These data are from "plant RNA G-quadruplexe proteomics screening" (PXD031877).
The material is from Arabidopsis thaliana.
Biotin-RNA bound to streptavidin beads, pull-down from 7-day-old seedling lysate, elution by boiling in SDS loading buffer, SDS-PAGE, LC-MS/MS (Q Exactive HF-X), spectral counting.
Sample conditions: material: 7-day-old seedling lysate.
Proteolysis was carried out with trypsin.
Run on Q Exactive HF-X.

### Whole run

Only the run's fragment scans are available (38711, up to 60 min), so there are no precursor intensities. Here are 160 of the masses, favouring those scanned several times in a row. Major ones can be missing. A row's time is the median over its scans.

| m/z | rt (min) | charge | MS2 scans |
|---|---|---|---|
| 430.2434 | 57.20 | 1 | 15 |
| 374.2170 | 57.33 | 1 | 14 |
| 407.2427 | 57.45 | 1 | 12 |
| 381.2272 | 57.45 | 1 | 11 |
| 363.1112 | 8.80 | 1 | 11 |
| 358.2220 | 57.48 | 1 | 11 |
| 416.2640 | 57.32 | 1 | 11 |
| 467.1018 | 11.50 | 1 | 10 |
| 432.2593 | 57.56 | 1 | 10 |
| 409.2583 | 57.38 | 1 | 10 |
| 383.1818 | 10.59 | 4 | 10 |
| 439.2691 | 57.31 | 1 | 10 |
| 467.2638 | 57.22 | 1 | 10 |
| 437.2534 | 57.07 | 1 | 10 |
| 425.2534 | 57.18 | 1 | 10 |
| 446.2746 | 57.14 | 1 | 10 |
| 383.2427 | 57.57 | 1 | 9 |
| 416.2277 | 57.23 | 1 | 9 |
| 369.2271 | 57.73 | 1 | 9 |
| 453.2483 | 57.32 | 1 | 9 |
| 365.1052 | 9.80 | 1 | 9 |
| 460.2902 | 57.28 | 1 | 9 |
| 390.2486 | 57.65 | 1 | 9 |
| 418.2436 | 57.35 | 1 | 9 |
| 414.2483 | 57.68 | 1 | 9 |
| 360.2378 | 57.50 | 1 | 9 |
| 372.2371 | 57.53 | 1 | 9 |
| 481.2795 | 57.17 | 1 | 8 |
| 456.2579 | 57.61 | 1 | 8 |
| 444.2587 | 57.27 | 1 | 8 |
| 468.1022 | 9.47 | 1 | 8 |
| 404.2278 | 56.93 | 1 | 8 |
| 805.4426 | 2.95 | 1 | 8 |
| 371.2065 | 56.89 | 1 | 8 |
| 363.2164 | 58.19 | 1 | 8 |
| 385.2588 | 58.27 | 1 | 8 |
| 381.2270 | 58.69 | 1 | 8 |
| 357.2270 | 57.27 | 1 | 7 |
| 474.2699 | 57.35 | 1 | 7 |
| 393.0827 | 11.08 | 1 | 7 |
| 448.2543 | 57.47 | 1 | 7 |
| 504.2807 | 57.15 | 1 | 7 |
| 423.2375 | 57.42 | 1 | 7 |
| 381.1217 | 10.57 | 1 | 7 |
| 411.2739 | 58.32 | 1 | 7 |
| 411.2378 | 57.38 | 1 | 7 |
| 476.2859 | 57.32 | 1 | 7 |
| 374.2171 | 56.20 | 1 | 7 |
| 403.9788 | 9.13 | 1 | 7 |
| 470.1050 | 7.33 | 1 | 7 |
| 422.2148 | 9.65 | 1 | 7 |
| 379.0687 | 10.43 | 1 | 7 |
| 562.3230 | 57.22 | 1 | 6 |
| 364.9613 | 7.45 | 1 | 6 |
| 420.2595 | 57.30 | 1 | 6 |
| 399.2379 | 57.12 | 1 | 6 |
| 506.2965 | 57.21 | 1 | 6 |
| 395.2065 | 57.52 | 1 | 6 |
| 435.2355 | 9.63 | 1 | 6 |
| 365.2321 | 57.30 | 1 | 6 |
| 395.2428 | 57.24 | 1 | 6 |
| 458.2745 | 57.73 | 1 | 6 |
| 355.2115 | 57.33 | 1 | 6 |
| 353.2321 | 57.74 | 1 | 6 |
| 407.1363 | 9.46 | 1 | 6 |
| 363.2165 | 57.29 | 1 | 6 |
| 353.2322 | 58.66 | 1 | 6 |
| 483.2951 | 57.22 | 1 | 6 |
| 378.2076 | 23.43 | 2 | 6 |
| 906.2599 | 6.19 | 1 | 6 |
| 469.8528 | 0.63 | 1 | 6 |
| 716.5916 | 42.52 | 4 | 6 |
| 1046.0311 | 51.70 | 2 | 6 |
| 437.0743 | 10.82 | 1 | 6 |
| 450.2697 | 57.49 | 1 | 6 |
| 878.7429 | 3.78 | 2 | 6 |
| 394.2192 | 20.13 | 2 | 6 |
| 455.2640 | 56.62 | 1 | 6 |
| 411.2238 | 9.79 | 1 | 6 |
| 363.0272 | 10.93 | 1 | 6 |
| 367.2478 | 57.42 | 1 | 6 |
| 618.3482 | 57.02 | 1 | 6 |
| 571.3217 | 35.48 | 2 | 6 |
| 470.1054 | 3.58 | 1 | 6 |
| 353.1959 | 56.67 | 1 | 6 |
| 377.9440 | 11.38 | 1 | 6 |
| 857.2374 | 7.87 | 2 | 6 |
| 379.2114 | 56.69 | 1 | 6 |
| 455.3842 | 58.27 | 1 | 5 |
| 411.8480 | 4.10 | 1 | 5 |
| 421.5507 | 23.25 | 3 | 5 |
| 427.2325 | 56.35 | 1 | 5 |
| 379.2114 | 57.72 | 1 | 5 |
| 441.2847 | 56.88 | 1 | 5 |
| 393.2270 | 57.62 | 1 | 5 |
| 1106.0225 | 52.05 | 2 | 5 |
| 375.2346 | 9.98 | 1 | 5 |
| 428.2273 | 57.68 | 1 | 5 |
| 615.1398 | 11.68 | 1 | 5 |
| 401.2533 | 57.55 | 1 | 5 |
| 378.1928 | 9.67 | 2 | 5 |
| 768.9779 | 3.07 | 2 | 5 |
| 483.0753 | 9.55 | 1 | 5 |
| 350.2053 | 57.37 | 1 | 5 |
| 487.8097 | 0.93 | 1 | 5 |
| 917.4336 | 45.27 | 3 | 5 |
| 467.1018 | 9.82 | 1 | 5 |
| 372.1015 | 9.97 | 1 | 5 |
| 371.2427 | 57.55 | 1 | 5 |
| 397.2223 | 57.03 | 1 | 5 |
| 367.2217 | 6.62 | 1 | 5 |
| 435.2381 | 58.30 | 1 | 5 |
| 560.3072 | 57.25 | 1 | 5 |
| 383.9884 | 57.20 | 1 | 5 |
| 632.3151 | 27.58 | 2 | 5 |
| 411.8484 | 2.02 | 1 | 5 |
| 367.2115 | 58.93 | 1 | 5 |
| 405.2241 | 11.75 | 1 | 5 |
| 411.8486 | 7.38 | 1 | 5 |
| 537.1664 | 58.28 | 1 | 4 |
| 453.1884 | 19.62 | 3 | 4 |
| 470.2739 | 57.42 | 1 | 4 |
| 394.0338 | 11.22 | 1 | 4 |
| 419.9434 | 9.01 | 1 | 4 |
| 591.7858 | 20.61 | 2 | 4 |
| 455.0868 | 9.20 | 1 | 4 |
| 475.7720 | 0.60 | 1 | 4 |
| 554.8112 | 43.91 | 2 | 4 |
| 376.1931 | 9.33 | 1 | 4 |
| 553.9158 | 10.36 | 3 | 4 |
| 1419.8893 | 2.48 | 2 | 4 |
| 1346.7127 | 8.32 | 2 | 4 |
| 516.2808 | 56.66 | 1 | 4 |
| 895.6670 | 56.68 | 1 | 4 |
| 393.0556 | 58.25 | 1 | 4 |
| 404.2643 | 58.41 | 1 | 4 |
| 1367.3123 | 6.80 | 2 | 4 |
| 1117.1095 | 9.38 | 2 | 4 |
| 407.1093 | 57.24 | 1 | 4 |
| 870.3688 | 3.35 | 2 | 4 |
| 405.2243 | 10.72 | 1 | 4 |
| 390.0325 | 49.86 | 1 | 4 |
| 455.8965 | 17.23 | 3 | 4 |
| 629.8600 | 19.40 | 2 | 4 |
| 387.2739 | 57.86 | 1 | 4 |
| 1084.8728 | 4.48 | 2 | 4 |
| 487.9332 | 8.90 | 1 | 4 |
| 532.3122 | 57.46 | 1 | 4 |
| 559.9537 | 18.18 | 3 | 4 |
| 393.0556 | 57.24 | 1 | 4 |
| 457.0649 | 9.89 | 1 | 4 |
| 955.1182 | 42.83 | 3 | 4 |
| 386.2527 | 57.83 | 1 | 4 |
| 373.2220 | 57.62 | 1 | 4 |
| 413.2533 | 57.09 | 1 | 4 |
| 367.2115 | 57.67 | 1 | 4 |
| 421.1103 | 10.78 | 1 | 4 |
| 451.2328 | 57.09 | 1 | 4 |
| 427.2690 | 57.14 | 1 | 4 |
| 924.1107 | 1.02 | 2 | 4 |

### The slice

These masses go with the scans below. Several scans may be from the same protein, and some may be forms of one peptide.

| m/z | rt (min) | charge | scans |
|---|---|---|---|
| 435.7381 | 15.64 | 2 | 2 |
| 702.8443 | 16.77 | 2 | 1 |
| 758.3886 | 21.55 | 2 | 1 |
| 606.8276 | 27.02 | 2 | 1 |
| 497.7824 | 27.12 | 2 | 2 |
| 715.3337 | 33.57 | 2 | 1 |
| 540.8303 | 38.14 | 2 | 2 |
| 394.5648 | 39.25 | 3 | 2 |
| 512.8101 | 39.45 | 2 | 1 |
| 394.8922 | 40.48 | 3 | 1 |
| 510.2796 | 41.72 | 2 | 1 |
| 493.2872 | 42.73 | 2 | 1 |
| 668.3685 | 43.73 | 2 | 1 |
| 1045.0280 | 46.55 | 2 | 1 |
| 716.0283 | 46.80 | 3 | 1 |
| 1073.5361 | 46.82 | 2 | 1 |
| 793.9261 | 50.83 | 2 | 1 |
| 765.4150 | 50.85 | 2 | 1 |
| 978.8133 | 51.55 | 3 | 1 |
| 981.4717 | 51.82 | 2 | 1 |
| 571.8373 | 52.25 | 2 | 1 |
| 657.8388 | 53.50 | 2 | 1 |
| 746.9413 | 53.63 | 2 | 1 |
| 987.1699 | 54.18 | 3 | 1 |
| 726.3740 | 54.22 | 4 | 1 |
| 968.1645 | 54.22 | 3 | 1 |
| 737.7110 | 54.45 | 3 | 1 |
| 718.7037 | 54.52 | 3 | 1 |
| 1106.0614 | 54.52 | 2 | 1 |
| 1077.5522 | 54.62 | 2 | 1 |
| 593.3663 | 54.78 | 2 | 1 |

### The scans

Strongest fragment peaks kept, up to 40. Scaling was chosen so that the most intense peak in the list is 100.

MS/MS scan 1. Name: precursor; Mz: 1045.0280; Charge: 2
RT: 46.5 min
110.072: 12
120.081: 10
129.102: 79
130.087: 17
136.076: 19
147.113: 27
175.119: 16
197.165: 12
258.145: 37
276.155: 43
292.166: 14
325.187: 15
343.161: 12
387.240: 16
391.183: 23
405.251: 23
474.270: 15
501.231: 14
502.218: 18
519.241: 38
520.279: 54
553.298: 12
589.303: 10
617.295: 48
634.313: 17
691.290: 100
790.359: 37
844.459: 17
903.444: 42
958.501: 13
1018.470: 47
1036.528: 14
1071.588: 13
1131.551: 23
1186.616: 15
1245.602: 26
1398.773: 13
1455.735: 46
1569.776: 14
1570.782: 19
Identified fragments:
* 147.113 = y1 +K
* 276.155 = y2 +E
* 391.183 = y3 +D
* 519.241 = y4 +Q
* 691.290 = y6 +GD
* 790.359 = y7 +V
* 903.444 = y8 +L
* 1018.470 = y9 +D
* 1131.551 = y10 +I
* 1245.602 = y11 +N
* 1455.735 = y13 +PL
* 1569.776 = y14 +N
* 292.166 = b2 +KY
* 405.251 = b3 +L
* 520.279 = b4 +D
* 844.459 = b7 +NPL
* 958.501 = b8 +N
* 1071.588 = b9 +I
* 1186.616 = b10 +D
* 1398.773 = b12 +LV
* 129.102 = y1-H2O
* 130.087 = y1-NH3
* 258.145 = y2-H2O
* 501.231 = y4-H2O
* 502.218 = y4-NH3
* 387.240 = b3-H2O
* 617.295 = b5-NH3
* 325.187 = internal NPL
* 343.161 = internal LDN
* 553.298 = internal PLNID
* 136.076 = imm(Y)
* 1570.782 = y14 isotope
Rank 1: KYLDNPLNIDLVGDQDEK
Chance of being right: 99%
From: DEAD-box ATP-dependent RNA helicase 3, chloroplastic (RH3, Q8L7S8)

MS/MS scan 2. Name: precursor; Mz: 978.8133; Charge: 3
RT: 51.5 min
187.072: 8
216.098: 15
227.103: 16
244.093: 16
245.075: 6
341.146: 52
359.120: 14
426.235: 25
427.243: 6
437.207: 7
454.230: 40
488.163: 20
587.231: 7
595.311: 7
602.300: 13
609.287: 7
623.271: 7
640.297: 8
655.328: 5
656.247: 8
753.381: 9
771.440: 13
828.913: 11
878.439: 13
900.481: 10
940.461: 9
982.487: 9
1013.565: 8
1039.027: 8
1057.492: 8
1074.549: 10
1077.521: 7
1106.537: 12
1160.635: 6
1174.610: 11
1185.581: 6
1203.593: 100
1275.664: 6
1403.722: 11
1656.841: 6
Identified fragments:
* 655.328 = y5
* 940.461 = y8 +GDI
* 1077.521 = y9 +H
* 982.487 = y18^2+
* 1039.027 = y19^2+ +L
* 1074.549 = y20^2+ +A
* 1174.610 = y22^2+ +SL
* 244.093 = b2 +(cam)-DA
* 359.120 = b3 +D
* 488.163 = b4 +E
* 587.231 = b5 +V
* 656.247 = b6-H2O
* 216.098 = a2
Rank 1: (cam)-DADEVSLALSNSIATEALHGDISQHQR
Chance of being right: 30%
Not ruled out: D(cam)ADEVSLALSNSIATEALHGDISQHQR - 5%
From: DEAD-box ATP-dependent RNA helicase 3, chloroplastic (RH3, Q8L7S8), if the peptide is right

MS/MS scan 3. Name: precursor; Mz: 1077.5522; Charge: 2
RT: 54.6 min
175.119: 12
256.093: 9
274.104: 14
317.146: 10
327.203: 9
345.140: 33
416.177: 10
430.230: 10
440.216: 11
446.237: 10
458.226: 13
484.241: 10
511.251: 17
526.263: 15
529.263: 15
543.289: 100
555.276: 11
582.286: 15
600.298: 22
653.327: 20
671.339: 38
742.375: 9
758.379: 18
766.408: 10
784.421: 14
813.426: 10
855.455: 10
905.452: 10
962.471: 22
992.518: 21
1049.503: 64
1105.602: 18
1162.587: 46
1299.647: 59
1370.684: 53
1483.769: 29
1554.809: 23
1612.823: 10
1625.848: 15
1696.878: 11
Identified fragments:
* 175.119 = y1 +R
* 446.237 = y4 +PSS
* 543.289 = y5 +P
* 758.379 = y7 +SQ
* 905.452 = y8 +F
* 962.471 = y9 +G
* 1049.503 = y10 +S
* 1162.587 = y11 +L
* 1299.647 = y12 +H
* 1370.684 = y13 +A
* 1554.809 = y15 +AL
* 1625.848 = y16 +A
* 813.426 = y16^2+
* 1696.878 = y17 +A
* 274.104 = b3 +GTD
* 345.140 = b4 +A
* 458.226 = b5 +L
* 529.263 = b6 +A
* 600.298 = b7 +A
* 671.339 = b8 +A
* 784.421 = b9 +L
* 855.455 = b10 +A
* 992.518 = b11 +H
* 1105.602 = b12 +L
* 1483.769 = b16
* 742.375 = b16^2+
* 526.263 = y5-NH3
* 256.093 = b3-H2O
* 440.216 = b5-H2O
* 511.251 = b6-H2O
* 582.286 = b7-H2O
* 653.327 = b8-H2O
* 766.408 = b9-H2O
* 317.146 = a4
* 430.230 = a5
* 327.203 = internal ALAA
Rank 1: GTDALAAALAHLSGFSQPPSSR
Chance of being right: 99%
From: DEAD-box ATP-dependent RNA helicase 3, chloroplastic (RH3, Q8L7S8)

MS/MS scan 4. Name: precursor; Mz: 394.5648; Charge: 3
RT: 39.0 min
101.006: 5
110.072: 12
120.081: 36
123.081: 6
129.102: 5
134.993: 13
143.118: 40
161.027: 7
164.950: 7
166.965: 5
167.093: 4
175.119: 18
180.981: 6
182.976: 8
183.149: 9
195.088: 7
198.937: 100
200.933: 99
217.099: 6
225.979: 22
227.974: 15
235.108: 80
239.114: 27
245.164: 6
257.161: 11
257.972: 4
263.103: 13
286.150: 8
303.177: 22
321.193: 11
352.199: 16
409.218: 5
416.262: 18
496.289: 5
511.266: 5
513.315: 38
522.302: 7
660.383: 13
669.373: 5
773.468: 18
Identified fragments:
* 175.119 = y1 +R
* 303.177 = y2 +Q
* 416.262 = y3 +I
* 513.315 = y4 +P
* 257.161 = y4^2+
* 660.383 = y5 +F
* 773.468 = y6 +L
* 409.218 = b4
* 522.302 = b5 +L
* 669.373 = b6 +F
* 286.150 = y2-NH3
* 496.289 = y4-NH3
* 143.118 = a2
* 352.199 = internal ITH
* 110.072 = imm(H)
* 120.081 = imm(F)
Rank 1: GITHLFPIQR
Chance of being right: 99%
From: DEAD-box ATP-dependent RNA helicase 3, chloroplastic (RH3, Q8L7S8)

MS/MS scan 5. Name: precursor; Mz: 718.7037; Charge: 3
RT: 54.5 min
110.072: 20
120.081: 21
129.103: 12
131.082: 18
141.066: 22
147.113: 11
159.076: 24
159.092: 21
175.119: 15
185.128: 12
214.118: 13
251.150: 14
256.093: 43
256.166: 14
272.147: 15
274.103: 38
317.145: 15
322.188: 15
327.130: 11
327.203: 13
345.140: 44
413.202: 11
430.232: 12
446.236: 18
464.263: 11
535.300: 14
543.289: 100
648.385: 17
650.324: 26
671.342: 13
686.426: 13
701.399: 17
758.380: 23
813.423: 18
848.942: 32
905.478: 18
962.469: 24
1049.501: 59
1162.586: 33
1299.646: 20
Same neutral mass as scan 3, at another charge and at about the same time. Recurring here: that scan's y4, y5, y7, y9, y10, y11, y12 and y16^2+.
Identified fragments:
* 175.119 = y1 +R
* 446.236 = y4 +PSS
* 543.289 = y5 +P
* 272.147 = y5^2+
* 758.380 = y7 +SQ
* 962.469 = y9 +GF
* 1049.501 = y10 +S
* 1162.586 = y11 +L
* 1299.646 = y12 +H
* 650.324 = y12^2+
* 813.423 = y16^2+
* 848.942 = y17^2+ +A
* 905.478 = y18^2+ +L
* 159.076 = b2 +GT
* 274.103 = b3 +D
* 345.140 = b4 +A
* 671.342 = b8
* 141.066 = b2-H2O
* 256.093 = b3-H2O
* 327.130 = b4-H2O
* 131.082 = a2
* 317.145 = a4
* 185.128 = internal AL
* 214.118 = internal AAA
* 251.150 = internal HL
* 256.166 = internal ALA
* 322.188 = internal LAH
* 327.203 = internal ALAA
* 110.072 = imm(H)
* 120.081 = imm(F)
Rank 1: GTDALAAALAHLSGFSQPPSSR
Chance of being right: 99%
From: DEAD-box ATP-dependent RNA helicase 3, chloroplastic (RH3, Q8L7S8)

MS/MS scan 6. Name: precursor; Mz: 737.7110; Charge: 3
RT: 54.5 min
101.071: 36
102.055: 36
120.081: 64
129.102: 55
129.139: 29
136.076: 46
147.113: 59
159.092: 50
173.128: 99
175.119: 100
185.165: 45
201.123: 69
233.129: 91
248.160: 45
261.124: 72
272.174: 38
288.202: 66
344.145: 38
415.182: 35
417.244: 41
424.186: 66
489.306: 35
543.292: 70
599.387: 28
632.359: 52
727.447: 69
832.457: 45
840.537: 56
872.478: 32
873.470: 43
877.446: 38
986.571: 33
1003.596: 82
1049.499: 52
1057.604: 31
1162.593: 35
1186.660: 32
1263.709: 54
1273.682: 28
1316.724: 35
Identified fragments:
* 175.119 = y1 +R
* 543.292 = y5
* 1049.499 = y10
* 1162.593 = y11 +L
* 877.446 = y17^2+
* 101.071 = imm(Q)
* 120.081 = imm(F)
Rank 1: GTDALAAALAH(cam)LSGFSQPPSSR
Chance of being right: 30%
From: DEAD-box ATP-dependent RNA helicase 3, chloroplastic (RH3, Q8L7S8), if the peptide is right

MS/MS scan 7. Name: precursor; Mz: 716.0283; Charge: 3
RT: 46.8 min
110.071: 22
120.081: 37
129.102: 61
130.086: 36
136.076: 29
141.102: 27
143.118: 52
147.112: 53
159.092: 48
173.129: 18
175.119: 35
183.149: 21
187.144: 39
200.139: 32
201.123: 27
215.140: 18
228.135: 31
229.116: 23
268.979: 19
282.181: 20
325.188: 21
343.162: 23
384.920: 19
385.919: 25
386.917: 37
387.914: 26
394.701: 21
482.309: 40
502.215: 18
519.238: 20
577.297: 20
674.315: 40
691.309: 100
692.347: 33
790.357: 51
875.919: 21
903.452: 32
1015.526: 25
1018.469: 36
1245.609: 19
Compared with scan 1, the neutral mass is about 57.02 Da heavier. Shared peaks include scan 1's y1, y4, y7, y8, y9 and y11. Moved by the same mass: scan 1's b4 to 577.297, b8 to 1015.526.
Identified fragments:
* 147.112 = y1 +K
* 519.238 = y4 +QDE
* 790.357 = y7 +VGD
* 903.452 = y8 +L
* 1018.469 = y9 +D
* 1245.609 = y11 +NI
* 577.297 = b4
* 394.701 = b6^2+ +NP
* 1015.526 = b8 +LN
* 129.102 = y1-H2O
* 130.086 = y1-NH3
* 502.215 = y4-NH3
* 674.315 = b5-NH3
* 325.188 = internal NPL
* 343.162 = internal LDN
* 136.076 = imm(Y)
Rank 1: (cam)-KYLDNPLNIDLVGDQDEK
Chance of being right: 55%
Not ruled out: KYLD(cam)NPLNIDLVGDQDEK - 10%
From: DEAD-box ATP-dependent RNA helicase 3, chloroplastic (RH3, Q8L7S8), if the peptide is right

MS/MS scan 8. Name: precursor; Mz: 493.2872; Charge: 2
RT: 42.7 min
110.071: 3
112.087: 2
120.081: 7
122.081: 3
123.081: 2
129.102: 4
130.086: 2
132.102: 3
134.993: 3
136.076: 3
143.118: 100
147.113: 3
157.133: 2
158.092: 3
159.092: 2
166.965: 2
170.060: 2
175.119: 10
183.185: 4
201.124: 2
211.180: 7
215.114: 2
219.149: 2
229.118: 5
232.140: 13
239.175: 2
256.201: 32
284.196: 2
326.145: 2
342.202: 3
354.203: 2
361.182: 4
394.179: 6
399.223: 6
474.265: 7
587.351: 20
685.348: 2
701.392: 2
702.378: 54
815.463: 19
Identified fragments:
* 175.119 = y1 +R
* 232.140 = y2 +G
* 361.182 = y3 +E
* 474.265 = y4 +I
* 587.351 = y5 +L
* 702.378 = y6 +D
* 815.463 = y7 +I
* 284.196 = b2 +(cam)-II
* 399.223 = b3 +D
* 158.092 = y1-NH3
* 215.114 = y2-NH3
* 685.348 = y6-NH3
* 143.118 = a1
* 256.201 = a2
* 201.124 = internal ID-CO
* 229.118 = internal ID
* 342.202 = internal IDL
* 112.087 = imm(R-NH3)
Rank 1: (cam)-IIDLIEGR
Chance of being right: 85%
From: DEAD-box ATP-dependent RNA helicase 3, chloroplastic (RH3, Q8L7S8)

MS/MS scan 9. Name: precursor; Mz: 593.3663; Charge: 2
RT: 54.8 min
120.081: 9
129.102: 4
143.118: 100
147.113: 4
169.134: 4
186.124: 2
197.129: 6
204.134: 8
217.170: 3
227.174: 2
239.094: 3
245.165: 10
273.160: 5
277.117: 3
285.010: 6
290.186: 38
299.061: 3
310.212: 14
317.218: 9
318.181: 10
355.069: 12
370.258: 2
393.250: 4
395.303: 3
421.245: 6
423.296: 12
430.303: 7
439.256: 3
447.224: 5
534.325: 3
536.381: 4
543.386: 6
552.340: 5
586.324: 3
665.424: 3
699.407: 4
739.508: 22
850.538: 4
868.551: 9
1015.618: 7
Identified fragments:
* 147.113 = y1 +K
* 204.134 = y2 +G
* 317.218 = y3 +L
* 430.303 = y4 +L
* 543.386 = y5 +L
* 739.508 = y7 +PV
* 370.258 = y7^2+
* 868.551 = y8 +E
* 1015.618 = y9 +F
* 318.181 = b2 +(cam)-IF
* 447.224 = b3 +E
* 129.102 = y1-H2O
* 186.124 = y2-H2O
* 850.538 = y8-H2O
* 143.118 = a1
* 290.186 = a2
* 169.134 = internal PV-CO
* 197.129 = internal PV
* 227.174 = internal LL
* 277.117 = internal FE
* 310.212 = internal PVL
* 423.296 = internal PVLL
* 439.256 = internal EPVL
* 536.381 = internal PVLLL
* 120.081 = imm(F)
Rank 1: (cam)-IFEPVLLLGK
Chance of being right: 90%
From: Small ribosomal subunit protein uS9x (RPS16C, Q42340) (or a close relative)

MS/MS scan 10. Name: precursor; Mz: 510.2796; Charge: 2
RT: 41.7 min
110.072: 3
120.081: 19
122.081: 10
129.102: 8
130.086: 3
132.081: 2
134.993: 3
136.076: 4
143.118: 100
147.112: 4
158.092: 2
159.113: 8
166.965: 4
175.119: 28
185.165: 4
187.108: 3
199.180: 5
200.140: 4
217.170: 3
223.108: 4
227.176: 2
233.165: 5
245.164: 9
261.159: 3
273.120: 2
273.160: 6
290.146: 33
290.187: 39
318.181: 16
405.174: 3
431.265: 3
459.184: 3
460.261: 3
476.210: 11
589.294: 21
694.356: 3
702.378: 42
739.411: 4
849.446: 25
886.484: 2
Identified fragments:
* 175.119 = y1 +R
* 290.146 = y2 +D
* 405.174 = y3 +D
* 476.210 = y4 +A
* 589.294 = y5 +I
* 702.378 = y6 +L
* 849.446 = y7 +F
* 318.181 = b2 +(cam)-IF
* 431.265 = b3 +L
* 158.092 = y1-NH3
* 273.120 = y2-NH3
* 459.184 = y4-NH3
* 143.118 = a1
* 290.187 = a2
* 199.180 = internal LI-CO
* 227.176 = internal LI
* 233.165 = internal FL-CO
* 261.159 = internal FL
* 120.081 = imm(F)
Rank 1: (cam)-IFLIADDR
Chance of being right: 85%
From: DEAD-box ATP-dependent RNA helicase 3, chloroplastic (RH3, Q8L7S8)

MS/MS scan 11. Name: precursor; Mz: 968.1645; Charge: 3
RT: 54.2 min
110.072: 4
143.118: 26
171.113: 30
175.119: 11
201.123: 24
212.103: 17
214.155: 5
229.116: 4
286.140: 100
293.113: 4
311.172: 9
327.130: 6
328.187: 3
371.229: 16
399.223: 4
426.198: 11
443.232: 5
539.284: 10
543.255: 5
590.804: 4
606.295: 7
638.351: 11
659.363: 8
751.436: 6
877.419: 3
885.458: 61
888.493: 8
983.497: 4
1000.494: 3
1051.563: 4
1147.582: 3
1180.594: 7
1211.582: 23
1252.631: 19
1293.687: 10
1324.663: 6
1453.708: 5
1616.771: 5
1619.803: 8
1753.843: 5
Identified fragments:
* 175.119 = y1 +R
* 659.363 = y5
* 885.458 = y7 +PE
* 443.232 = y7^2+
* 1000.494 = y8 +D
* 1211.582 = y10 +PN
* 606.295 = y10^2+
* 1324.663 = y11 +L
* 1453.708 = y12 +E
* 1616.771 = y13 +Y
* 1753.843 = y14 +H
* 877.419 = y14^2+
* 983.497 = y16^2+ +VI
* 1252.631 = y21^2+
* 171.113 = b2 +GL
* 286.140 = b3 +D
* 399.223 = b4 +I
* 143.118 = a2
* 371.229 = a4
* 201.123 = internal LD-CO
* 212.103 = internal PN
* 229.116 = internal LD
* 293.113 = internal YE
* 311.172 = internal PNV
* 327.130 = internal PND
* 328.187 = internal VDL
* 426.198 = internal PNVD
* 539.284 = internal PNVDL
* 543.255 = internal IHYE
* 638.351 = internal PNVDLV
* 110.072 = imm(H)
Rank 1: GLDIPNVDLVIHYELPNDPETFVHR
Chance of being right: 99%
From: DEAD-box ATP-dependent RNA helicase 3, chloroplastic (RH3, Q8L7S8)

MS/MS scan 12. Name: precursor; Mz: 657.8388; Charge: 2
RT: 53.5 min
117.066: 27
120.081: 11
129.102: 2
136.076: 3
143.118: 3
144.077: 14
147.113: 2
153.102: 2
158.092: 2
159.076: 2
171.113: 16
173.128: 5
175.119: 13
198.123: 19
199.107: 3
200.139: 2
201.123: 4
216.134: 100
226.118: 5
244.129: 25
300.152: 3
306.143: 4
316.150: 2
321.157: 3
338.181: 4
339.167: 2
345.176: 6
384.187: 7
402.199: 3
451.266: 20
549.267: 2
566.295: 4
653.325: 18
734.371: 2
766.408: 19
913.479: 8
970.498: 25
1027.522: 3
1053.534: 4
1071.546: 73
Identified fragments:
* 175.119 = y1 +R
* 338.181 = y2 +Y
* 451.266 = y3 +L
* 566.295 = y4 +D
* 653.325 = y5 +S
* 766.408 = y6 +L
* 913.479 = y7 +F
* 970.498 = y8 +G
* 1071.546 = y9 +T
* 244.129 = b2 +(cam)-SV
* 345.176 = b3 +T
* 402.199 = b4 +G
* 549.267 = b5 +F
* 158.092 = y1-NH3
* 321.157 = y2-NH3
* 1053.534 = y9-H2O
* 226.118 = b2-H2O
* 384.187 = b4-H2O
* 117.066 = a1
* 216.134 = a2
* 159.076 = internal TG
* 173.128 = internal VT-CO
* 201.123 = internal VT
* 306.143 = internal TGF
* 316.150 = internal LSD
* 120.081 = imm(F)
* 136.076 = imm(Y)
Rank 1: (cam)-SVTGFLSDLYR
Chance of being right: 65%
From: DEAD-box ATP-dependent RNA helicase 3, chloroplastic (RH3, Q8L7S8), if the peptide is right

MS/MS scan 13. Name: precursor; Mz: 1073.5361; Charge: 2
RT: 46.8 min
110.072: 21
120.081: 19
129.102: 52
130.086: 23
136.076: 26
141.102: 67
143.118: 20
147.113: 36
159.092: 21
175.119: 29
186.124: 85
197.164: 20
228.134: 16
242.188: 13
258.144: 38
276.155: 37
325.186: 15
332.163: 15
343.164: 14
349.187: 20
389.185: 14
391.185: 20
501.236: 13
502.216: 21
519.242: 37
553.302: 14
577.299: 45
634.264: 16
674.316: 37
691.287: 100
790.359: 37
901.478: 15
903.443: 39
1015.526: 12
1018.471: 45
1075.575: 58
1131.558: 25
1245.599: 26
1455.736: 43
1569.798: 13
Compared with scan 1, the neutral mass is about 57.02 Da heavier. Recurring here: scan 1's y4, y6, y7, y8, y9, y10, y11 and y13. Shifted by that mass: that scan's b2 to 349.187, b4 to 577.299, b7 to 901.478, b8 to 1015.526.
Identified fragments:
* 147.113 = y1 +K
* 276.155 = y2 +E
* 391.185 = y3 +D
* 519.242 = y4 +Q
* 634.264 = y5 +D
* 691.287 = y6 +G
* 790.359 = y7 +V
* 903.443 = y8 +L
* 1018.471 = y9 +D
* 1131.558 = y10 +I
* 1245.599 = y11 +N
* 1455.736 = y13 +PL
* 186.124 = b1 +(cam)-K
* 349.187 = b2 +Y
* 577.299 = b4 +LD
* 901.478 = b7 +NPL
* 1015.526 = b8 +N
* 129.102 = y1-H2O
* 130.086 = y1-NH3
* 258.144 = y2-H2O
* 501.236 = y4-H2O
* 502.216 = y4-NH3
* 332.163 = b2-NH3
* 674.316 = b5-NH3
* 228.134 = internal LN
* 325.186 = internal NPL
* 343.164 = internal LDN
* 553.302 = internal PLNID
* 136.076 = imm(Y)
Rank 1: (cam)-KYLDNPLNIDLVGDQDEK
Chance of being right: 85%
From: DEAD-box ATP-dependent RNA helicase 3, chloroplastic (RH3, Q8L7S8)

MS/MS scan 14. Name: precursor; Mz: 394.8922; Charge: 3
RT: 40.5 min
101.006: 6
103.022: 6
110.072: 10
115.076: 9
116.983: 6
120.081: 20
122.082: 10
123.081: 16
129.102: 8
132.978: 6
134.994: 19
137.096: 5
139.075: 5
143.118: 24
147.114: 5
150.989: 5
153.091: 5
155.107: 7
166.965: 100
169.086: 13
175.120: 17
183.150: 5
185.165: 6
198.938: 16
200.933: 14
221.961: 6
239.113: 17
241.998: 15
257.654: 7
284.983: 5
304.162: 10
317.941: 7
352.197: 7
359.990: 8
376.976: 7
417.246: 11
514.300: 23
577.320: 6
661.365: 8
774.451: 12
Compared with scan 4, the neutral mass is about 0.98 Da heavier. The peaks in common include that scan's y1. Moved by the same mass, divided by the ion's charge: scan 4's y2 to 304.162, y3 to 417.246, y4 to 514.300, y4^2+ to 257.654, y5 to 661.365.
Identified fragments:
* 175.120 = y1 +R
* 304.162 = y2 +Q(deam)
* 417.246 = y3 +I
* 514.300 = y4 +P
* 257.654 = y4^2+
* 661.365 = y5 +F
* 774.451 = y6 +L
* 143.118 = a2
* 352.197 = internal ITH
* 110.072 = imm(H)
* 120.081 = imm(F)
Rank 1: GITHLFPIQ(deam)R
Chance of being right: 99%
From: DEAD-box ATP-dependent RNA helicase 3, chloroplastic (RH3, Q8L7S8)

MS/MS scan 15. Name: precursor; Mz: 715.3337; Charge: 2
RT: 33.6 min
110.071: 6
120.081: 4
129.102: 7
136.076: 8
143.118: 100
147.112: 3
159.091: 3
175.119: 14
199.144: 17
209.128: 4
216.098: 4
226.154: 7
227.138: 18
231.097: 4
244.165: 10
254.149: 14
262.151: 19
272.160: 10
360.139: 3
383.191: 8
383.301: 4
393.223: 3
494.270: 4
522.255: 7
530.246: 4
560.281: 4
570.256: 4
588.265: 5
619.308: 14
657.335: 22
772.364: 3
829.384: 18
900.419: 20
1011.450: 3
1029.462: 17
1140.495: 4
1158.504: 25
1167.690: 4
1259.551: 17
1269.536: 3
Identified fragments:
* 175.119 = y1 +R
* 393.223 = y3 +AF
* 494.270 = y4 +T
* 657.335 = y5 +Y
* 772.364 = y6 +D
* 829.384 = y7 +G
* 900.419 = y8 +A
* 1029.462 = y9 +E
* 1158.504 = y10 +E
* 1259.551 = y11 +T
* 272.160 = b2 +(cam)-LT
* 530.246 = b4 +EE
* 1011.450 = y9-H2O
* 1140.495 = y10-H2O
* 254.149 = b2-H2O
* 383.191 = b3-H2O
* 143.118 = a1
* 244.165 = a2
* 231.097 = internal TE
* 360.139 = internal TEE
* 120.081 = imm(F)
* 136.076 = imm(Y)
Rank 1: (cam)-LTEEAGDYTAFR
Chance of being right: 85%
From: DEAD-box ATP-dependent RNA helicase 3, chloroplastic (RH3, Q8L7S8)

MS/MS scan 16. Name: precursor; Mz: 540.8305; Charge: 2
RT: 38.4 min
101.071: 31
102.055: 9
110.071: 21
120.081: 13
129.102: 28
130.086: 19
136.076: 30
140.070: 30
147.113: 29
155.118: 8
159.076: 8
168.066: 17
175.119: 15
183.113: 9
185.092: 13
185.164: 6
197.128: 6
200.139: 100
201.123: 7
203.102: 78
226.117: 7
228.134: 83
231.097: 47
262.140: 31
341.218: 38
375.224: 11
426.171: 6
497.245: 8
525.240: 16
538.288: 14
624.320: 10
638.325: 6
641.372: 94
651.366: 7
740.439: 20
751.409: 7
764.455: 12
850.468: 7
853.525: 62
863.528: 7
Identified fragments:
* 175.119 = y1 +R
* 641.372 = y6
* 740.439 = y7 +V
* 853.525 = y8 +L
* 228.134 = b2 +(cam)-AV
* 341.218 = b3 +L
* 101.071 = a1
* 200.139 = a2
* 197.128 = internal VP
Rank 1: (cam)-AVLVPALQGR
Chance of being right: 35%
From: DEAD-box ATP-dependent RNA helicase 3, chloroplastic (RH3, Q8L7S8), if the peptide is right

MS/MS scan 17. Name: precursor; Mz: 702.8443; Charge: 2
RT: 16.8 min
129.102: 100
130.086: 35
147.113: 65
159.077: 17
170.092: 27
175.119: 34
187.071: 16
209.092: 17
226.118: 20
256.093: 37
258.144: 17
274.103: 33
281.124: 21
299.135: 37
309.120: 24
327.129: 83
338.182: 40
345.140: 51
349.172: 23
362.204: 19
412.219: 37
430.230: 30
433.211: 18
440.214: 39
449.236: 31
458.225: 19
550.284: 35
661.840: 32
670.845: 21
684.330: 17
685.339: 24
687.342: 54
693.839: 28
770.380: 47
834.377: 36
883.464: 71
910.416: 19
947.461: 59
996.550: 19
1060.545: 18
Identified fragments:
* 147.113 = y1 +K
* 362.204 = y3 +SQ
* 449.236 = y4 +S
* 550.284 = y5 +T
* 687.342 = y6 +H
* 834.377 = y7 +M(ox)
* 947.461 = y8 +L
* 1060.545 = y9 +I
* 187.071 = b2 +EG
* 274.103 = b3 +S
* 345.140 = b4 +A
* 458.225 = b5 +I
* 129.102 = y1-H2O
* 130.086 = y1-NH3
* 258.144 = y2-NH3
* 770.380 = y7-CH4SO
* 883.464 = y8-CH4SO
* 996.550 = y9-CH4SO
* 256.093 = b3-H2O
* 327.129 = b4-H2O
* 440.214 = b5-H2O
* 159.077 = a2
* 430.230 = a5
* 670.845 = parent-CH4SO^2+
* 693.839 = parent-H2O^2+
Rank 1: EGSAILM(ox)HTSSQK
Chance of being right: 99%
From: DEAD-box ATP-dependent RNA helicase 3, chloroplastic (RH3, Q8L7S8)

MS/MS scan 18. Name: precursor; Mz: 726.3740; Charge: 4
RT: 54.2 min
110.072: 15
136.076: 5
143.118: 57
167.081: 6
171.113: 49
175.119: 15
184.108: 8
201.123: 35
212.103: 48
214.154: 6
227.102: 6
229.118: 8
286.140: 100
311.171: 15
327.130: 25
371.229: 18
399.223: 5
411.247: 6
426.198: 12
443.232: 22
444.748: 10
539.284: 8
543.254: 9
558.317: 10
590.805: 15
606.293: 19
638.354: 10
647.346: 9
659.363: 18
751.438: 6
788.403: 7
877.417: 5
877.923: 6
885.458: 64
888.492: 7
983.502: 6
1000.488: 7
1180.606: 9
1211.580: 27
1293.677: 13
The same neutral mass as scan 11, at another charge and at about the same time. Recurring here: scan 11's y5, y7, y7^2+, y8, y10, y10^2+, y14^2+ and y16^2+.
Identified fragments:
* 175.119 = y1 +R
* 411.247 = y3 +VH
* 558.317 = y4 +F
* 659.363 = y5 +T
* 788.403 = y6 +E
* 885.458 = y7 +P
* 443.232 = y7^2+
* 1000.488 = y8 +D
* 1211.580 = y10 +PN
* 606.293 = y10^2+
* 877.417 = y14^2+
* 983.502 = y16^2+ +VI
* 171.113 = b2 +GL
* 286.140 = b3 +D
* 399.223 = b4 +I
* 143.118 = a2
* 371.229 = a4
* 184.108 = internal PN-CO
* 201.123 = internal LD-CO
* 212.103 = internal PN
* 227.102 = internal PE
* 229.118 = internal LD
* 311.171 = internal PNV
* 327.130 = internal PND
* 426.198 = internal PNVD
* 539.284 = internal PNVDL
* 543.254 = internal IHYE
* 638.354 = internal PNVDLV
* 110.072 = imm(H)
* 136.076 = imm(Y)
* 877.923 = y14^2+ isotope
Rank 1: GLDIPNVDLVIHYELPNDPETFVHR
Chance of being right: 99%
From: DEAD-box ATP-dependent RNA helicase 3, chloroplastic (RH3, Q8L7S8)

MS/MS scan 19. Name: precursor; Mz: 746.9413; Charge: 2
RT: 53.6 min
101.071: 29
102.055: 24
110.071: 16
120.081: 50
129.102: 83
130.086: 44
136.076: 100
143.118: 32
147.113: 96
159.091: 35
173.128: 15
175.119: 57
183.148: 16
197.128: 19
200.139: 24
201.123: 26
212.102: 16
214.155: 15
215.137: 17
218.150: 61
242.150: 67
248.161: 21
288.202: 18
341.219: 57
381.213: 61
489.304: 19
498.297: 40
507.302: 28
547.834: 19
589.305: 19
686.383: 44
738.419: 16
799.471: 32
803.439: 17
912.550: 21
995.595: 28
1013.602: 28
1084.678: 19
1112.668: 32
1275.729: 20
Identified fragments:
* 147.113 = y1 +K
* 218.150 = y2 +A
* 381.213 = y3 +Y
* 686.383 = b6
* 799.471 = b7 +L
* 912.550 = b8 +I
* 1013.602 = b9 +T
* 507.302 = b9^2+
* 1112.668 = b10 +V
* 1275.729 = b11 +Y
* 129.102 = y1-H2O
* 130.086 = y1-NH3
* 200.139 = y2-H2O
* 201.123 = y2-NH3
* 995.595 = b9-H2O
* 498.297 = b9-H2O^2+
* 547.834 = b10-H2O^2+
* 1084.678 = a10
* 738.419 = parent-NH3^2+
* 197.128 = internal TI-H2O
* 215.137 = internal TI
* 136.076 = imm(Y)
Rank 1: RTILSDLITVYAK
Chance of being right: 99%
From: DEAD-box ATP-dependent RNA helicase 3, chloroplastic (RH3, Q8L7S8)

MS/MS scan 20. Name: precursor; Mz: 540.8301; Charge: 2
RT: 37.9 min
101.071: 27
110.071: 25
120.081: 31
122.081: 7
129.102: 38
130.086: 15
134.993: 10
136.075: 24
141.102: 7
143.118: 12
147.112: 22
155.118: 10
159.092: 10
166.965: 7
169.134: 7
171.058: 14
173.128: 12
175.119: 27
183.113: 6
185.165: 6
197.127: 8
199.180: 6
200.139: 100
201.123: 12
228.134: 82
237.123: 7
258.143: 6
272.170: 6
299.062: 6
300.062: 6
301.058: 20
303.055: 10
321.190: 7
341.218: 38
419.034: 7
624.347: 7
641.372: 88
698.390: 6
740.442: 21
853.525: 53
Identified fragments:
* 175.119 = y1 +R
* 641.372 = y6
* 321.190 = y6^2+
* 740.442 = y7 +V
* 853.525 = y8 +L
* 228.134 = b2 +(cam)-AV
* 341.218 = b3 +L
* 624.347 = y6-NH3
* 101.071 = a1
* 200.139 = a2
* 169.134 = internal VP-CO
* 197.127 = internal VP
Rank 1: (cam)-AVLVPALQGR
Chance of being right: 35%
From: DEAD-box ATP-dependent RNA helicase 3, chloroplastic (RH3, Q8L7S8), if the peptide is right

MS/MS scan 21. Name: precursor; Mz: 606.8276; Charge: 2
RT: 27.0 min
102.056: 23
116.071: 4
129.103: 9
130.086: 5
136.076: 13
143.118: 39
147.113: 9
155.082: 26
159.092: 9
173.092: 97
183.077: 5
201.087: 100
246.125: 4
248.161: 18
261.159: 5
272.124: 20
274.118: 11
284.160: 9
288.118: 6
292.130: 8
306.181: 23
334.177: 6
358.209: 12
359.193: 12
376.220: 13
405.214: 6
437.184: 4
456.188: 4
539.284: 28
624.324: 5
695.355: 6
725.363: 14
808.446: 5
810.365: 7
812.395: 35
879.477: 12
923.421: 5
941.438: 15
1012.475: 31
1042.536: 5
Identified fragments:
* 147.113 = y1 +K
* 624.324 = y6
* 695.355 = y7 +A
* 808.446 = y8 +I
* 879.477 = y9 +A
* 1042.536 = y10 +Y
* 334.177 = b2 +(cam)-LY
* 405.214 = b3 +A
* 129.103 = y1-H2O
* 130.086 = y1-NH3
* 143.118 = a1
* 306.181 = a2
* 136.076 = imm(Y)
Rank 1: (cam)-LYAIATTSTSK
Chance of being right: 70%
From: DEAD-box ATP-dependent RNA helicase 3, chloroplastic (RH3, Q8L7S8), if the peptide is right

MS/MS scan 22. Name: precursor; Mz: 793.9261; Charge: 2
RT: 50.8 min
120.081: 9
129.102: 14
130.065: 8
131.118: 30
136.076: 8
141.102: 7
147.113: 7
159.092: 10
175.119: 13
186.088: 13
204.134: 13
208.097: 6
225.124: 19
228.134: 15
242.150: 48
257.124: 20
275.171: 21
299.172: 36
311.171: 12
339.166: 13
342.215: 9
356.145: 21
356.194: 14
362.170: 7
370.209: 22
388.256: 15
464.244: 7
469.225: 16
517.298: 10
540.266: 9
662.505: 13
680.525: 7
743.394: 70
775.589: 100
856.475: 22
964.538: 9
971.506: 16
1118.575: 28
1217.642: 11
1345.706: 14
Identified fragments: none
Rank 1: no peptide assigned

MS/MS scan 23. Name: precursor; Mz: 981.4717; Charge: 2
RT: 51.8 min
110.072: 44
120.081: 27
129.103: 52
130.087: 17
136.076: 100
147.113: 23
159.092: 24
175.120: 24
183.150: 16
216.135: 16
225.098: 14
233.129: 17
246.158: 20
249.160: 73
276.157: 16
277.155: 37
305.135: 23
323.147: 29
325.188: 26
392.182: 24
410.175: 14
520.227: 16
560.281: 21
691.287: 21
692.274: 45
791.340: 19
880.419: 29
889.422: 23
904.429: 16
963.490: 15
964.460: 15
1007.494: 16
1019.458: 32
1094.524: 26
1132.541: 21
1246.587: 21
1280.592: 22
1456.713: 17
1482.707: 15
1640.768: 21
Identified fragments:
* 147.113 = y1 +K
* 276.157 = y2 +E
* 520.227 = y4 +Q(deam)D
* 692.274 = y6 +GD
* 791.340 = y7 +V
* 904.429 = y8 +L
* 1019.458 = y9 +D
* 1132.541 = y10 +I
* 1246.587 = y11 +N
* 1456.713 = y13 +PL
* 277.155 = b2 +YL
* 392.182 = b3 +D
* 129.103 = y1-H2O
* 130.087 = y1-NH3
* 249.160 = a2
* 325.188 = internal NPL
* 136.076 = imm(Y)
Rank 1: YLDNPLNIDLVGDQ(deam)DEK
Chance of being right: 95%
From: DEAD-box ATP-dependent RNA helicase 3, chloroplastic (RH3, Q8L7S8)

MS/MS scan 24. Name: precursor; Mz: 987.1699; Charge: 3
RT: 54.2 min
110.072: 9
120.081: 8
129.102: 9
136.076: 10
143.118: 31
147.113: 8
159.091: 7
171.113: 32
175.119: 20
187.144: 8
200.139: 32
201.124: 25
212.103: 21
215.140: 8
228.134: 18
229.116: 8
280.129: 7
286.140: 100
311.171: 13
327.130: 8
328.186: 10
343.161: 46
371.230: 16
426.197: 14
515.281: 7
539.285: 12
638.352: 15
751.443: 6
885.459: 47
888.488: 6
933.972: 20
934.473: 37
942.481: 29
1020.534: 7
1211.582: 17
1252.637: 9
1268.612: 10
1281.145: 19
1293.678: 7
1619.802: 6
Identified fragments:
* 175.119 = y1 +R
* 885.459 = y7
* 1211.582 = y10 +PND
* 1252.637 = y21^2+
* 228.134 = b2 +(cam)-GL
* 343.161 = b3 +D
* 200.139 = a2
* 311.171 = internal PNV
* 327.130 = internal PND
* 328.186 = internal VDL
* 426.197 = internal PNVD
* 539.285 = internal PNVDL
* 638.352 = internal PNVDLV
* 110.072 = imm(H)
* 120.081 = imm(F)
* 136.076 = imm(Y)
Rank 1: (cam)-GLDIPNVDLVIHYELPNDPETFVHR
Chance of being right: 10%
Not ruled out: GLDIPNVD(cam)LVIHYELPNDPETFVHR - 10%; GLDIPNVDLVIH(cam)YELPNDPETFVHR - 5%
From: DEAD-box ATP-dependent RNA helicase 3, chloroplastic (RH3, Q8L7S8), if the peptide is right

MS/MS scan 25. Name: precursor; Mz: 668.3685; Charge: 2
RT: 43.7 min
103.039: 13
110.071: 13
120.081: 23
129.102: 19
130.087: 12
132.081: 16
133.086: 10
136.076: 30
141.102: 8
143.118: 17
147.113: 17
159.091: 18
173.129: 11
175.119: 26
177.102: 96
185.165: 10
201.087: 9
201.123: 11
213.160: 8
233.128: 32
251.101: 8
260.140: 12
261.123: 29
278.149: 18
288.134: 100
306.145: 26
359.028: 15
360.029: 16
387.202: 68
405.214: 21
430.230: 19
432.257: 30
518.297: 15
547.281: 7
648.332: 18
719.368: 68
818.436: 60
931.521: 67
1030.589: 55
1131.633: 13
Identified fragments:
* 175.119 = y1 +R
* 432.257 = y4 +VAS
* 547.281 = y5 +D
* 648.332 = y6 +T
* 719.368 = y7 +A
* 818.436 = y8 +V
* 931.521 = y9 +L
* 1030.589 = y10 +V
* 1131.633 = y11 +T
* 306.145 = b2 +(cam)-FT
* 405.214 = b3 +V
* 518.297 = b4 +L
* 288.134 = b2-H2O
* 387.202 = b3-H2O
* 177.102 = a1
* 278.149 = a2
* 173.129 = internal TV-CO
* 185.165 = internal VL-CO
* 201.123 = internal TV
* 213.160 = internal VL
* 120.081 = imm(F)
Rank 1: (cam)-FTVLVATDVASR
Chance of being right: 85%
From: DEAD-box ATP-dependent RNA helicase 3, chloroplastic (RH3, Q8L7S8)

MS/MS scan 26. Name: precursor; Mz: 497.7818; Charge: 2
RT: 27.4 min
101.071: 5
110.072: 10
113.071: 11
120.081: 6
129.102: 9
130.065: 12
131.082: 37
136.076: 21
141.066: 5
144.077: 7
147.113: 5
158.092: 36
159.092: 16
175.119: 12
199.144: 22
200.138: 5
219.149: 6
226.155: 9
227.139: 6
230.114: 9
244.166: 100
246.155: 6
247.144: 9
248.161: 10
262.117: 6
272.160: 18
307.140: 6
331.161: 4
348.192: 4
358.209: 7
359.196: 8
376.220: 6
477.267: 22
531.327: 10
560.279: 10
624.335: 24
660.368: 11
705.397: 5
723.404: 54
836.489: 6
Identified fragments:
* 147.113 = y1 +K
* 248.161 = y2 +T
* 376.220 = y3 +Q
* 477.267 = y4 +T
* 624.335 = y5 +F
* 723.404 = y6 +V
* 836.489 = y7 +I
* 272.160 = b2 +(cam)-TI
* 129.102 = y1-H2O
* 358.209 = y3-H2O
* 359.196 = y3-NH3
* 705.397 = y6-H2O
* 131.082 = a1
* 244.166 = a2
* 219.149 = internal VF-CO
* 230.114 = internal TQ
* 247.144 = internal VF
* 331.161 = internal TQT
* 348.192 = internal VFT
* 101.071 = imm(Q)
* 120.081 = imm(F)
Rank 1: (cam)-TIVFTQTK
Chance of being right: 80%
From: DEAD-box ATP-dependent RNA helicase 3, chloroplastic (RH3, Q8L7S8), if the peptide is right

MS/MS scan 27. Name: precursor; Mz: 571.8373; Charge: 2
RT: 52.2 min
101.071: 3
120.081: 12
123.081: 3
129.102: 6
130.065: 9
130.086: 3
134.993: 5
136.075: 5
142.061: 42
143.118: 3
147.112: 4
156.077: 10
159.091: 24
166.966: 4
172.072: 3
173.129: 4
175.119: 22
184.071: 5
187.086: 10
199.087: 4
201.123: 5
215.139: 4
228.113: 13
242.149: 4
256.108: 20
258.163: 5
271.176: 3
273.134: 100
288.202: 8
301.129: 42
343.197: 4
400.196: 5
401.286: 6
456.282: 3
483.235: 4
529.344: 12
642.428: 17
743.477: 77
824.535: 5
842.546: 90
Identified fragments:
* 175.119 = y1 +R
* 288.202 = y2 +I
* 401.286 = y3 +L
* 529.344 = y4 +Q
* 642.428 = y5 +L
* 743.477 = y6 +T
* 842.546 = y7 +V
* 301.129 = b2 +(cam)-GW
* 400.196 = b3 +V
* 271.176 = y2-NH3
* 824.535 = y7-H2O
* 483.235 = b4-H2O
* 273.134 = a2
* 173.129 = internal VT-CO
* 201.123 = internal VT
* 215.139 = internal TL
* 242.149 = internal LQ
* 343.197 = internal TLQ
* 456.282 = internal TLQL
* 101.071 = imm(Q)
* 159.091 = imm(W)
Rank 1: (cam)-GWVTLQLIR
Chance of being right: 65%
From: DEAD-box ATP-dependent RNA helicase 3, chloroplastic (RH3, Q8L7S8), if the peptide is right

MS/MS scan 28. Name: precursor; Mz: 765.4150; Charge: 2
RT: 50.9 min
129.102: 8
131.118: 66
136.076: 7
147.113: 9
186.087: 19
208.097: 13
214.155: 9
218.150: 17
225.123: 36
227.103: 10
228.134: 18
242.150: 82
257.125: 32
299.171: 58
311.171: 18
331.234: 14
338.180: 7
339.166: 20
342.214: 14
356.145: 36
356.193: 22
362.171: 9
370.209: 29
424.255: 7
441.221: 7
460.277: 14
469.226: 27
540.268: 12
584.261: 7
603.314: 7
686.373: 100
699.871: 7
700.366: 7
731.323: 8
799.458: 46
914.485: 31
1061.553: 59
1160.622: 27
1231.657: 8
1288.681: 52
Identified fragments:
* 147.113 = y1 +K
* 218.150 = y2 +A
* 331.234 = y3 +I
* 460.277 = y4 +E
* 686.373 = y6 +PE
* 799.458 = y7 +L
* 914.485 = y8 +D
* 1061.553 = y9 +F
* 1160.622 = y10 +V
* 1231.657 = y11 +A
* 1288.681 = y12 +G
* 242.150 = b2 +IQ
* 299.171 = b3 +G
* 370.209 = b4 +A
* 129.102 = y1-H2O
* 699.871 = y13-H2O^2+
* 700.366 = y13-NH3^2+
* 225.123 = b2-NH3
* 214.155 = a2
* 342.214 = a4
* 186.087 = internal QG
* 227.103 = internal PE
* 228.134 = internal GAV
* 257.125 = internal QGA
* 356.145 = internal PEE
* 356.193 = internal QGAV
* 362.171 = internal VFD
* 540.268 = internal PEEIA
Rank 1: IQGAVFDLPEEIAK
Chance of being right: 99%
From: DEAD-box ATP-dependent RNA helicase 3, chloroplastic (RH3, Q8L7S8)

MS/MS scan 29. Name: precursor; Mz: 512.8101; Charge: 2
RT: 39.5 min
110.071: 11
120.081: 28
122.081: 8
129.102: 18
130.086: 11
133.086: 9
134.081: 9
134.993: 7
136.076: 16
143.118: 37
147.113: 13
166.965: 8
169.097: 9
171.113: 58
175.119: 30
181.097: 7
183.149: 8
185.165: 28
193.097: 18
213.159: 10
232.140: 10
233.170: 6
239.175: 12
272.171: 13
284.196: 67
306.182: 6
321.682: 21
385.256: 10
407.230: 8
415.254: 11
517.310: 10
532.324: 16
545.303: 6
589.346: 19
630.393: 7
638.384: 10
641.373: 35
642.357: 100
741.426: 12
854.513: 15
Identified fragments:
* 175.119 = y1 +R
* 232.140 = y2 +G
* 545.303 = y5 +ALQ(deam)
* 642.357 = y6 +P
* 321.682 = y6^2+
* 741.426 = y7 +V
* 854.513 = y8 +L
* 171.113 = b2 +AV
* 284.196 = b3 +L
* 143.118 = a2
* 169.097 = internal PA
* 185.165 = internal VL-CO
* 213.159 = internal VL
Rank 1: AVLVPALQ(deam)GR
Chance of being right: 95%
From: DEAD-box ATP-dependent RNA helicase 3, chloroplastic (RH3, Q8L7S8)

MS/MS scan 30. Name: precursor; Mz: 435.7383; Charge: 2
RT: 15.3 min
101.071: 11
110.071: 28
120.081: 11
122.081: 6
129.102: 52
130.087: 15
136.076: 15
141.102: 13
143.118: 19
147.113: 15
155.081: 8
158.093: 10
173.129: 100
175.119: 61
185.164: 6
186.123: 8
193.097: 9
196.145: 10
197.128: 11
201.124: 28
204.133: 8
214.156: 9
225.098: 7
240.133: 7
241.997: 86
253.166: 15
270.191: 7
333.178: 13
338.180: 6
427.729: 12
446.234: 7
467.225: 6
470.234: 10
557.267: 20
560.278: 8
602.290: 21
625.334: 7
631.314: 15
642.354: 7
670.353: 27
Identified fragments:
* 147.113 = y1 +K
* 333.178 = y2 +E(cam)
* 470.234 = y3 +H
* 557.267 = y4 +S
* 670.353 = y5 +L
* 201.124 = b2 +SL
* 129.102 = y1-H2O
* 130.087 = y1-NH3
* 173.129 = a2
* 110.071 = imm(H)
Rank 1: SLLSHE(cam)K
Chance of being right: 70%
From: DEAD-box ATP-dependent RNA helicase 3, chloroplastic (RH3, Q8L7S8), if the peptide is right

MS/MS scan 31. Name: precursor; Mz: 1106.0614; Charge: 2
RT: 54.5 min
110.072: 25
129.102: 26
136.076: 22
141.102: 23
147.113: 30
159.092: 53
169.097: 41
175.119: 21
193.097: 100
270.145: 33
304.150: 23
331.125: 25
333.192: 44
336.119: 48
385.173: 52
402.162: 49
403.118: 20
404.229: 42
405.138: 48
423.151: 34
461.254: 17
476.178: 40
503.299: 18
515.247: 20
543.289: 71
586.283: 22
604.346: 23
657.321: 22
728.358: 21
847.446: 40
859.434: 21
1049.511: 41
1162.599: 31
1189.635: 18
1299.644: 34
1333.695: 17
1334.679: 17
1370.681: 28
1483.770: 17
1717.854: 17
Against scan 3, the neutral mass is about 57.02 Da heavier. The peaks in common include that scan's y1, y5, y10, y12 and y13. Shifted by that mass: scan 3's b3 to 331.125, b4 to 402.162, b5 to 515.247, b6 to 586.283, b7 to 657.321.
Identified fragments:
* 175.119 = y1 +R
* 543.289 = y5
* 1049.511 = y10
* 1299.644 = y12 +HL
* 1370.681 = y13 +A
* 1483.770 = y14 +L
* 331.125 = b3 +(cam)-GTD
* 402.162 = b4 +A
* 515.247 = b5 +L
* 586.283 = b6 +A
* 657.321 = b7 +A
* 728.358 = b8 +A
* 110.072 = imm(H)
Rank 1: (cam)-GTDALAAALAHLSGFSQPPSSR
Chance of being right: 65%
Not ruled out: GTD(cam)ALAAALAHLSGFSQPPSSR - 5%
From: DEAD-box ATP-dependent RNA helicase 3, chloroplastic (RH3, Q8L7S8), if the peptide is right

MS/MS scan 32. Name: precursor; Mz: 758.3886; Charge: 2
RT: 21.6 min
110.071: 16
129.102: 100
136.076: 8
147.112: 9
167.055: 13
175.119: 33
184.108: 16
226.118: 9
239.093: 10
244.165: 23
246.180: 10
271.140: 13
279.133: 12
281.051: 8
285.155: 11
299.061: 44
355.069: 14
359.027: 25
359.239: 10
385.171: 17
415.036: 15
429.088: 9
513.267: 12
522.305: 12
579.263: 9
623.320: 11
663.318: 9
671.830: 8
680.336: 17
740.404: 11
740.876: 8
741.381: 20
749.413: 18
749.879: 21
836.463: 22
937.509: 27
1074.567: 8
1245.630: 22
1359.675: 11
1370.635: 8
Identified fragments:
* 175.119 = y1 +R
* 359.239 = y3 +AI
* 522.305 = y4 +Y
* 836.463 = y7 +SQV
* 937.509 = y8 +T
* 1074.567 = y9 +H
* 1245.630 = y12 +GGG
* 623.320 = y12^2+
* 1359.675 = y13 +N
* 680.336 = y13^2+
* 271.140 = b2 +(cam)-VN
* 579.263 = b6
* 671.830 = y13-NH3^2+
* 129.102 = a1
* 749.879 = parent-NH3^2+
* 110.071 = imm(H)
* 136.076 = imm(Y)
Rank 1: (cam)-VNGGGHTSQVYAIR
Chance of being right: 80%
From: Small ribosomal subunit protein uS9x (RPS16C, Q42340) (or a close relative), if the peptide is right

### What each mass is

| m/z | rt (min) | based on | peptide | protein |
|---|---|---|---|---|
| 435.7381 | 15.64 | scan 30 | SLLSHE(cam)K (uncertain) | RH3, if the peptide is right |
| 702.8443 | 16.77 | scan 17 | EGSAILM(ox)HTSSQK | RH3 |
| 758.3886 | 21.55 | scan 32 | (cam)-VNGGGHTSQVYAIR (uncertain) | RPS16C (or a close relative), if the peptide is right |
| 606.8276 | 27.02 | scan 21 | (cam)-LYAIATTSTSK (uncertain) | RH3, if the peptide is right |
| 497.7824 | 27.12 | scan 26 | (cam)-TIVFTQTK (uncertain) | RH3, if the peptide is right |
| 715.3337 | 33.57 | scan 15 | (cam)-LTEEAGDYTAFR | RH3 |
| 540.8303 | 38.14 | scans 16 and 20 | (cam)-AVLVPALQGR (only a guess) | RH3, if the peptide is right |
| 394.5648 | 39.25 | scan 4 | GITHLFPIQR | RH3 |
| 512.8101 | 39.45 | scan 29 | AVLVPALQ(deam)GR | RH3 |
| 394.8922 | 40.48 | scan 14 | GITHLFPIQ(deam)R | RH3 |
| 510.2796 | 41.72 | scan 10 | (cam)-IFLIADDR | RH3 |
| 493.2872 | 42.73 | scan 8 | (cam)-IIDLIEGR | RH3 |
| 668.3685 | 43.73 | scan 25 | (cam)-FTVLVATDVASR | RH3 |
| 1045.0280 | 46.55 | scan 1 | KYLDNPLNIDLVGDQDEK | RH3 |
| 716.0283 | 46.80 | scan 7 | (cam)-KYLDNPLNIDLVGDQDEK (uncertain) | RH3, if the peptide is right |
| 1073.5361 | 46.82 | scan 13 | (cam)-KYLDNPLNIDLVGDQDEK | RH3 |
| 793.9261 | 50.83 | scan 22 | not assigned | - |
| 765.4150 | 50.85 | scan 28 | IQGAVFDLPEEIAK | RH3 |
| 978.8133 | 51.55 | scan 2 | (cam)-DADEVSLALSNSIATEALHGDISQHQR (only a guess) | RH3, if the peptide is right |
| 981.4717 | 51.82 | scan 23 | YLDNPLNIDLVGDQ(deam)DEK | RH3 |
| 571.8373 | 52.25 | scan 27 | (cam)-GWVTLQLIR (uncertain) | RH3, if the peptide is right |
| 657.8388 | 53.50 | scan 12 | (cam)-SVTGFLSDLYR (uncertain) | RH3, if the peptide is right |
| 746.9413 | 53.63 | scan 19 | RTILSDLITVYAK | RH3 |
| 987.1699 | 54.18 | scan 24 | (cam)-GLDIPNVDLVIHYELPNDPETFVHR (only a guess) | RH3, if the peptide is right |
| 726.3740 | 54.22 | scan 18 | GLDIPNVDLVIHYELPNDPETFVHR | RH3 |
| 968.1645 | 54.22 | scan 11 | GLDIPNVDLVIHYELPNDPETFVHR | RH3 |
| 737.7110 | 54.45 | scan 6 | GTDALAAALAH(cam)LSGFSQPPSSR (only a guess) | RH3, if the peptide is right |
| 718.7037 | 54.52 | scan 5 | GTDALAAALAHLSGFSQPPSSR | RH3 |
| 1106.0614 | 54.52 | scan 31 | (cam)-GTDALAAALAHLSGFSQPPSSR (uncertain) | RH3, if the peptide is right |
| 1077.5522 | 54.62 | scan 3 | GTDALAAALAHLSGFSQPPSSR | RH3 |
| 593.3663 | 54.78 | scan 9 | (cam)-IFEPVLLLGK | RPS16C (or a close relative) |

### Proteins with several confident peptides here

- Scans 1, 3, 4, 5, 8, 10, 11, 13, 14, 15, 17, 18, 19, 23, 25, 28 and 29: 13 peptides of DEAD-box ATP-dependent RNA helicase 3, chloroplastic (RH3, Q8L7S8). These scans cover residues 121-140, 164-175, 239-246, 303-320, 338-350, 401-437, 447-459, 519-540 and 588-609 of its 748 residues. Scans 2, 6, 7, 12, 16, 20, 21, 24, 26, 27, 30 and 31 may belong here too.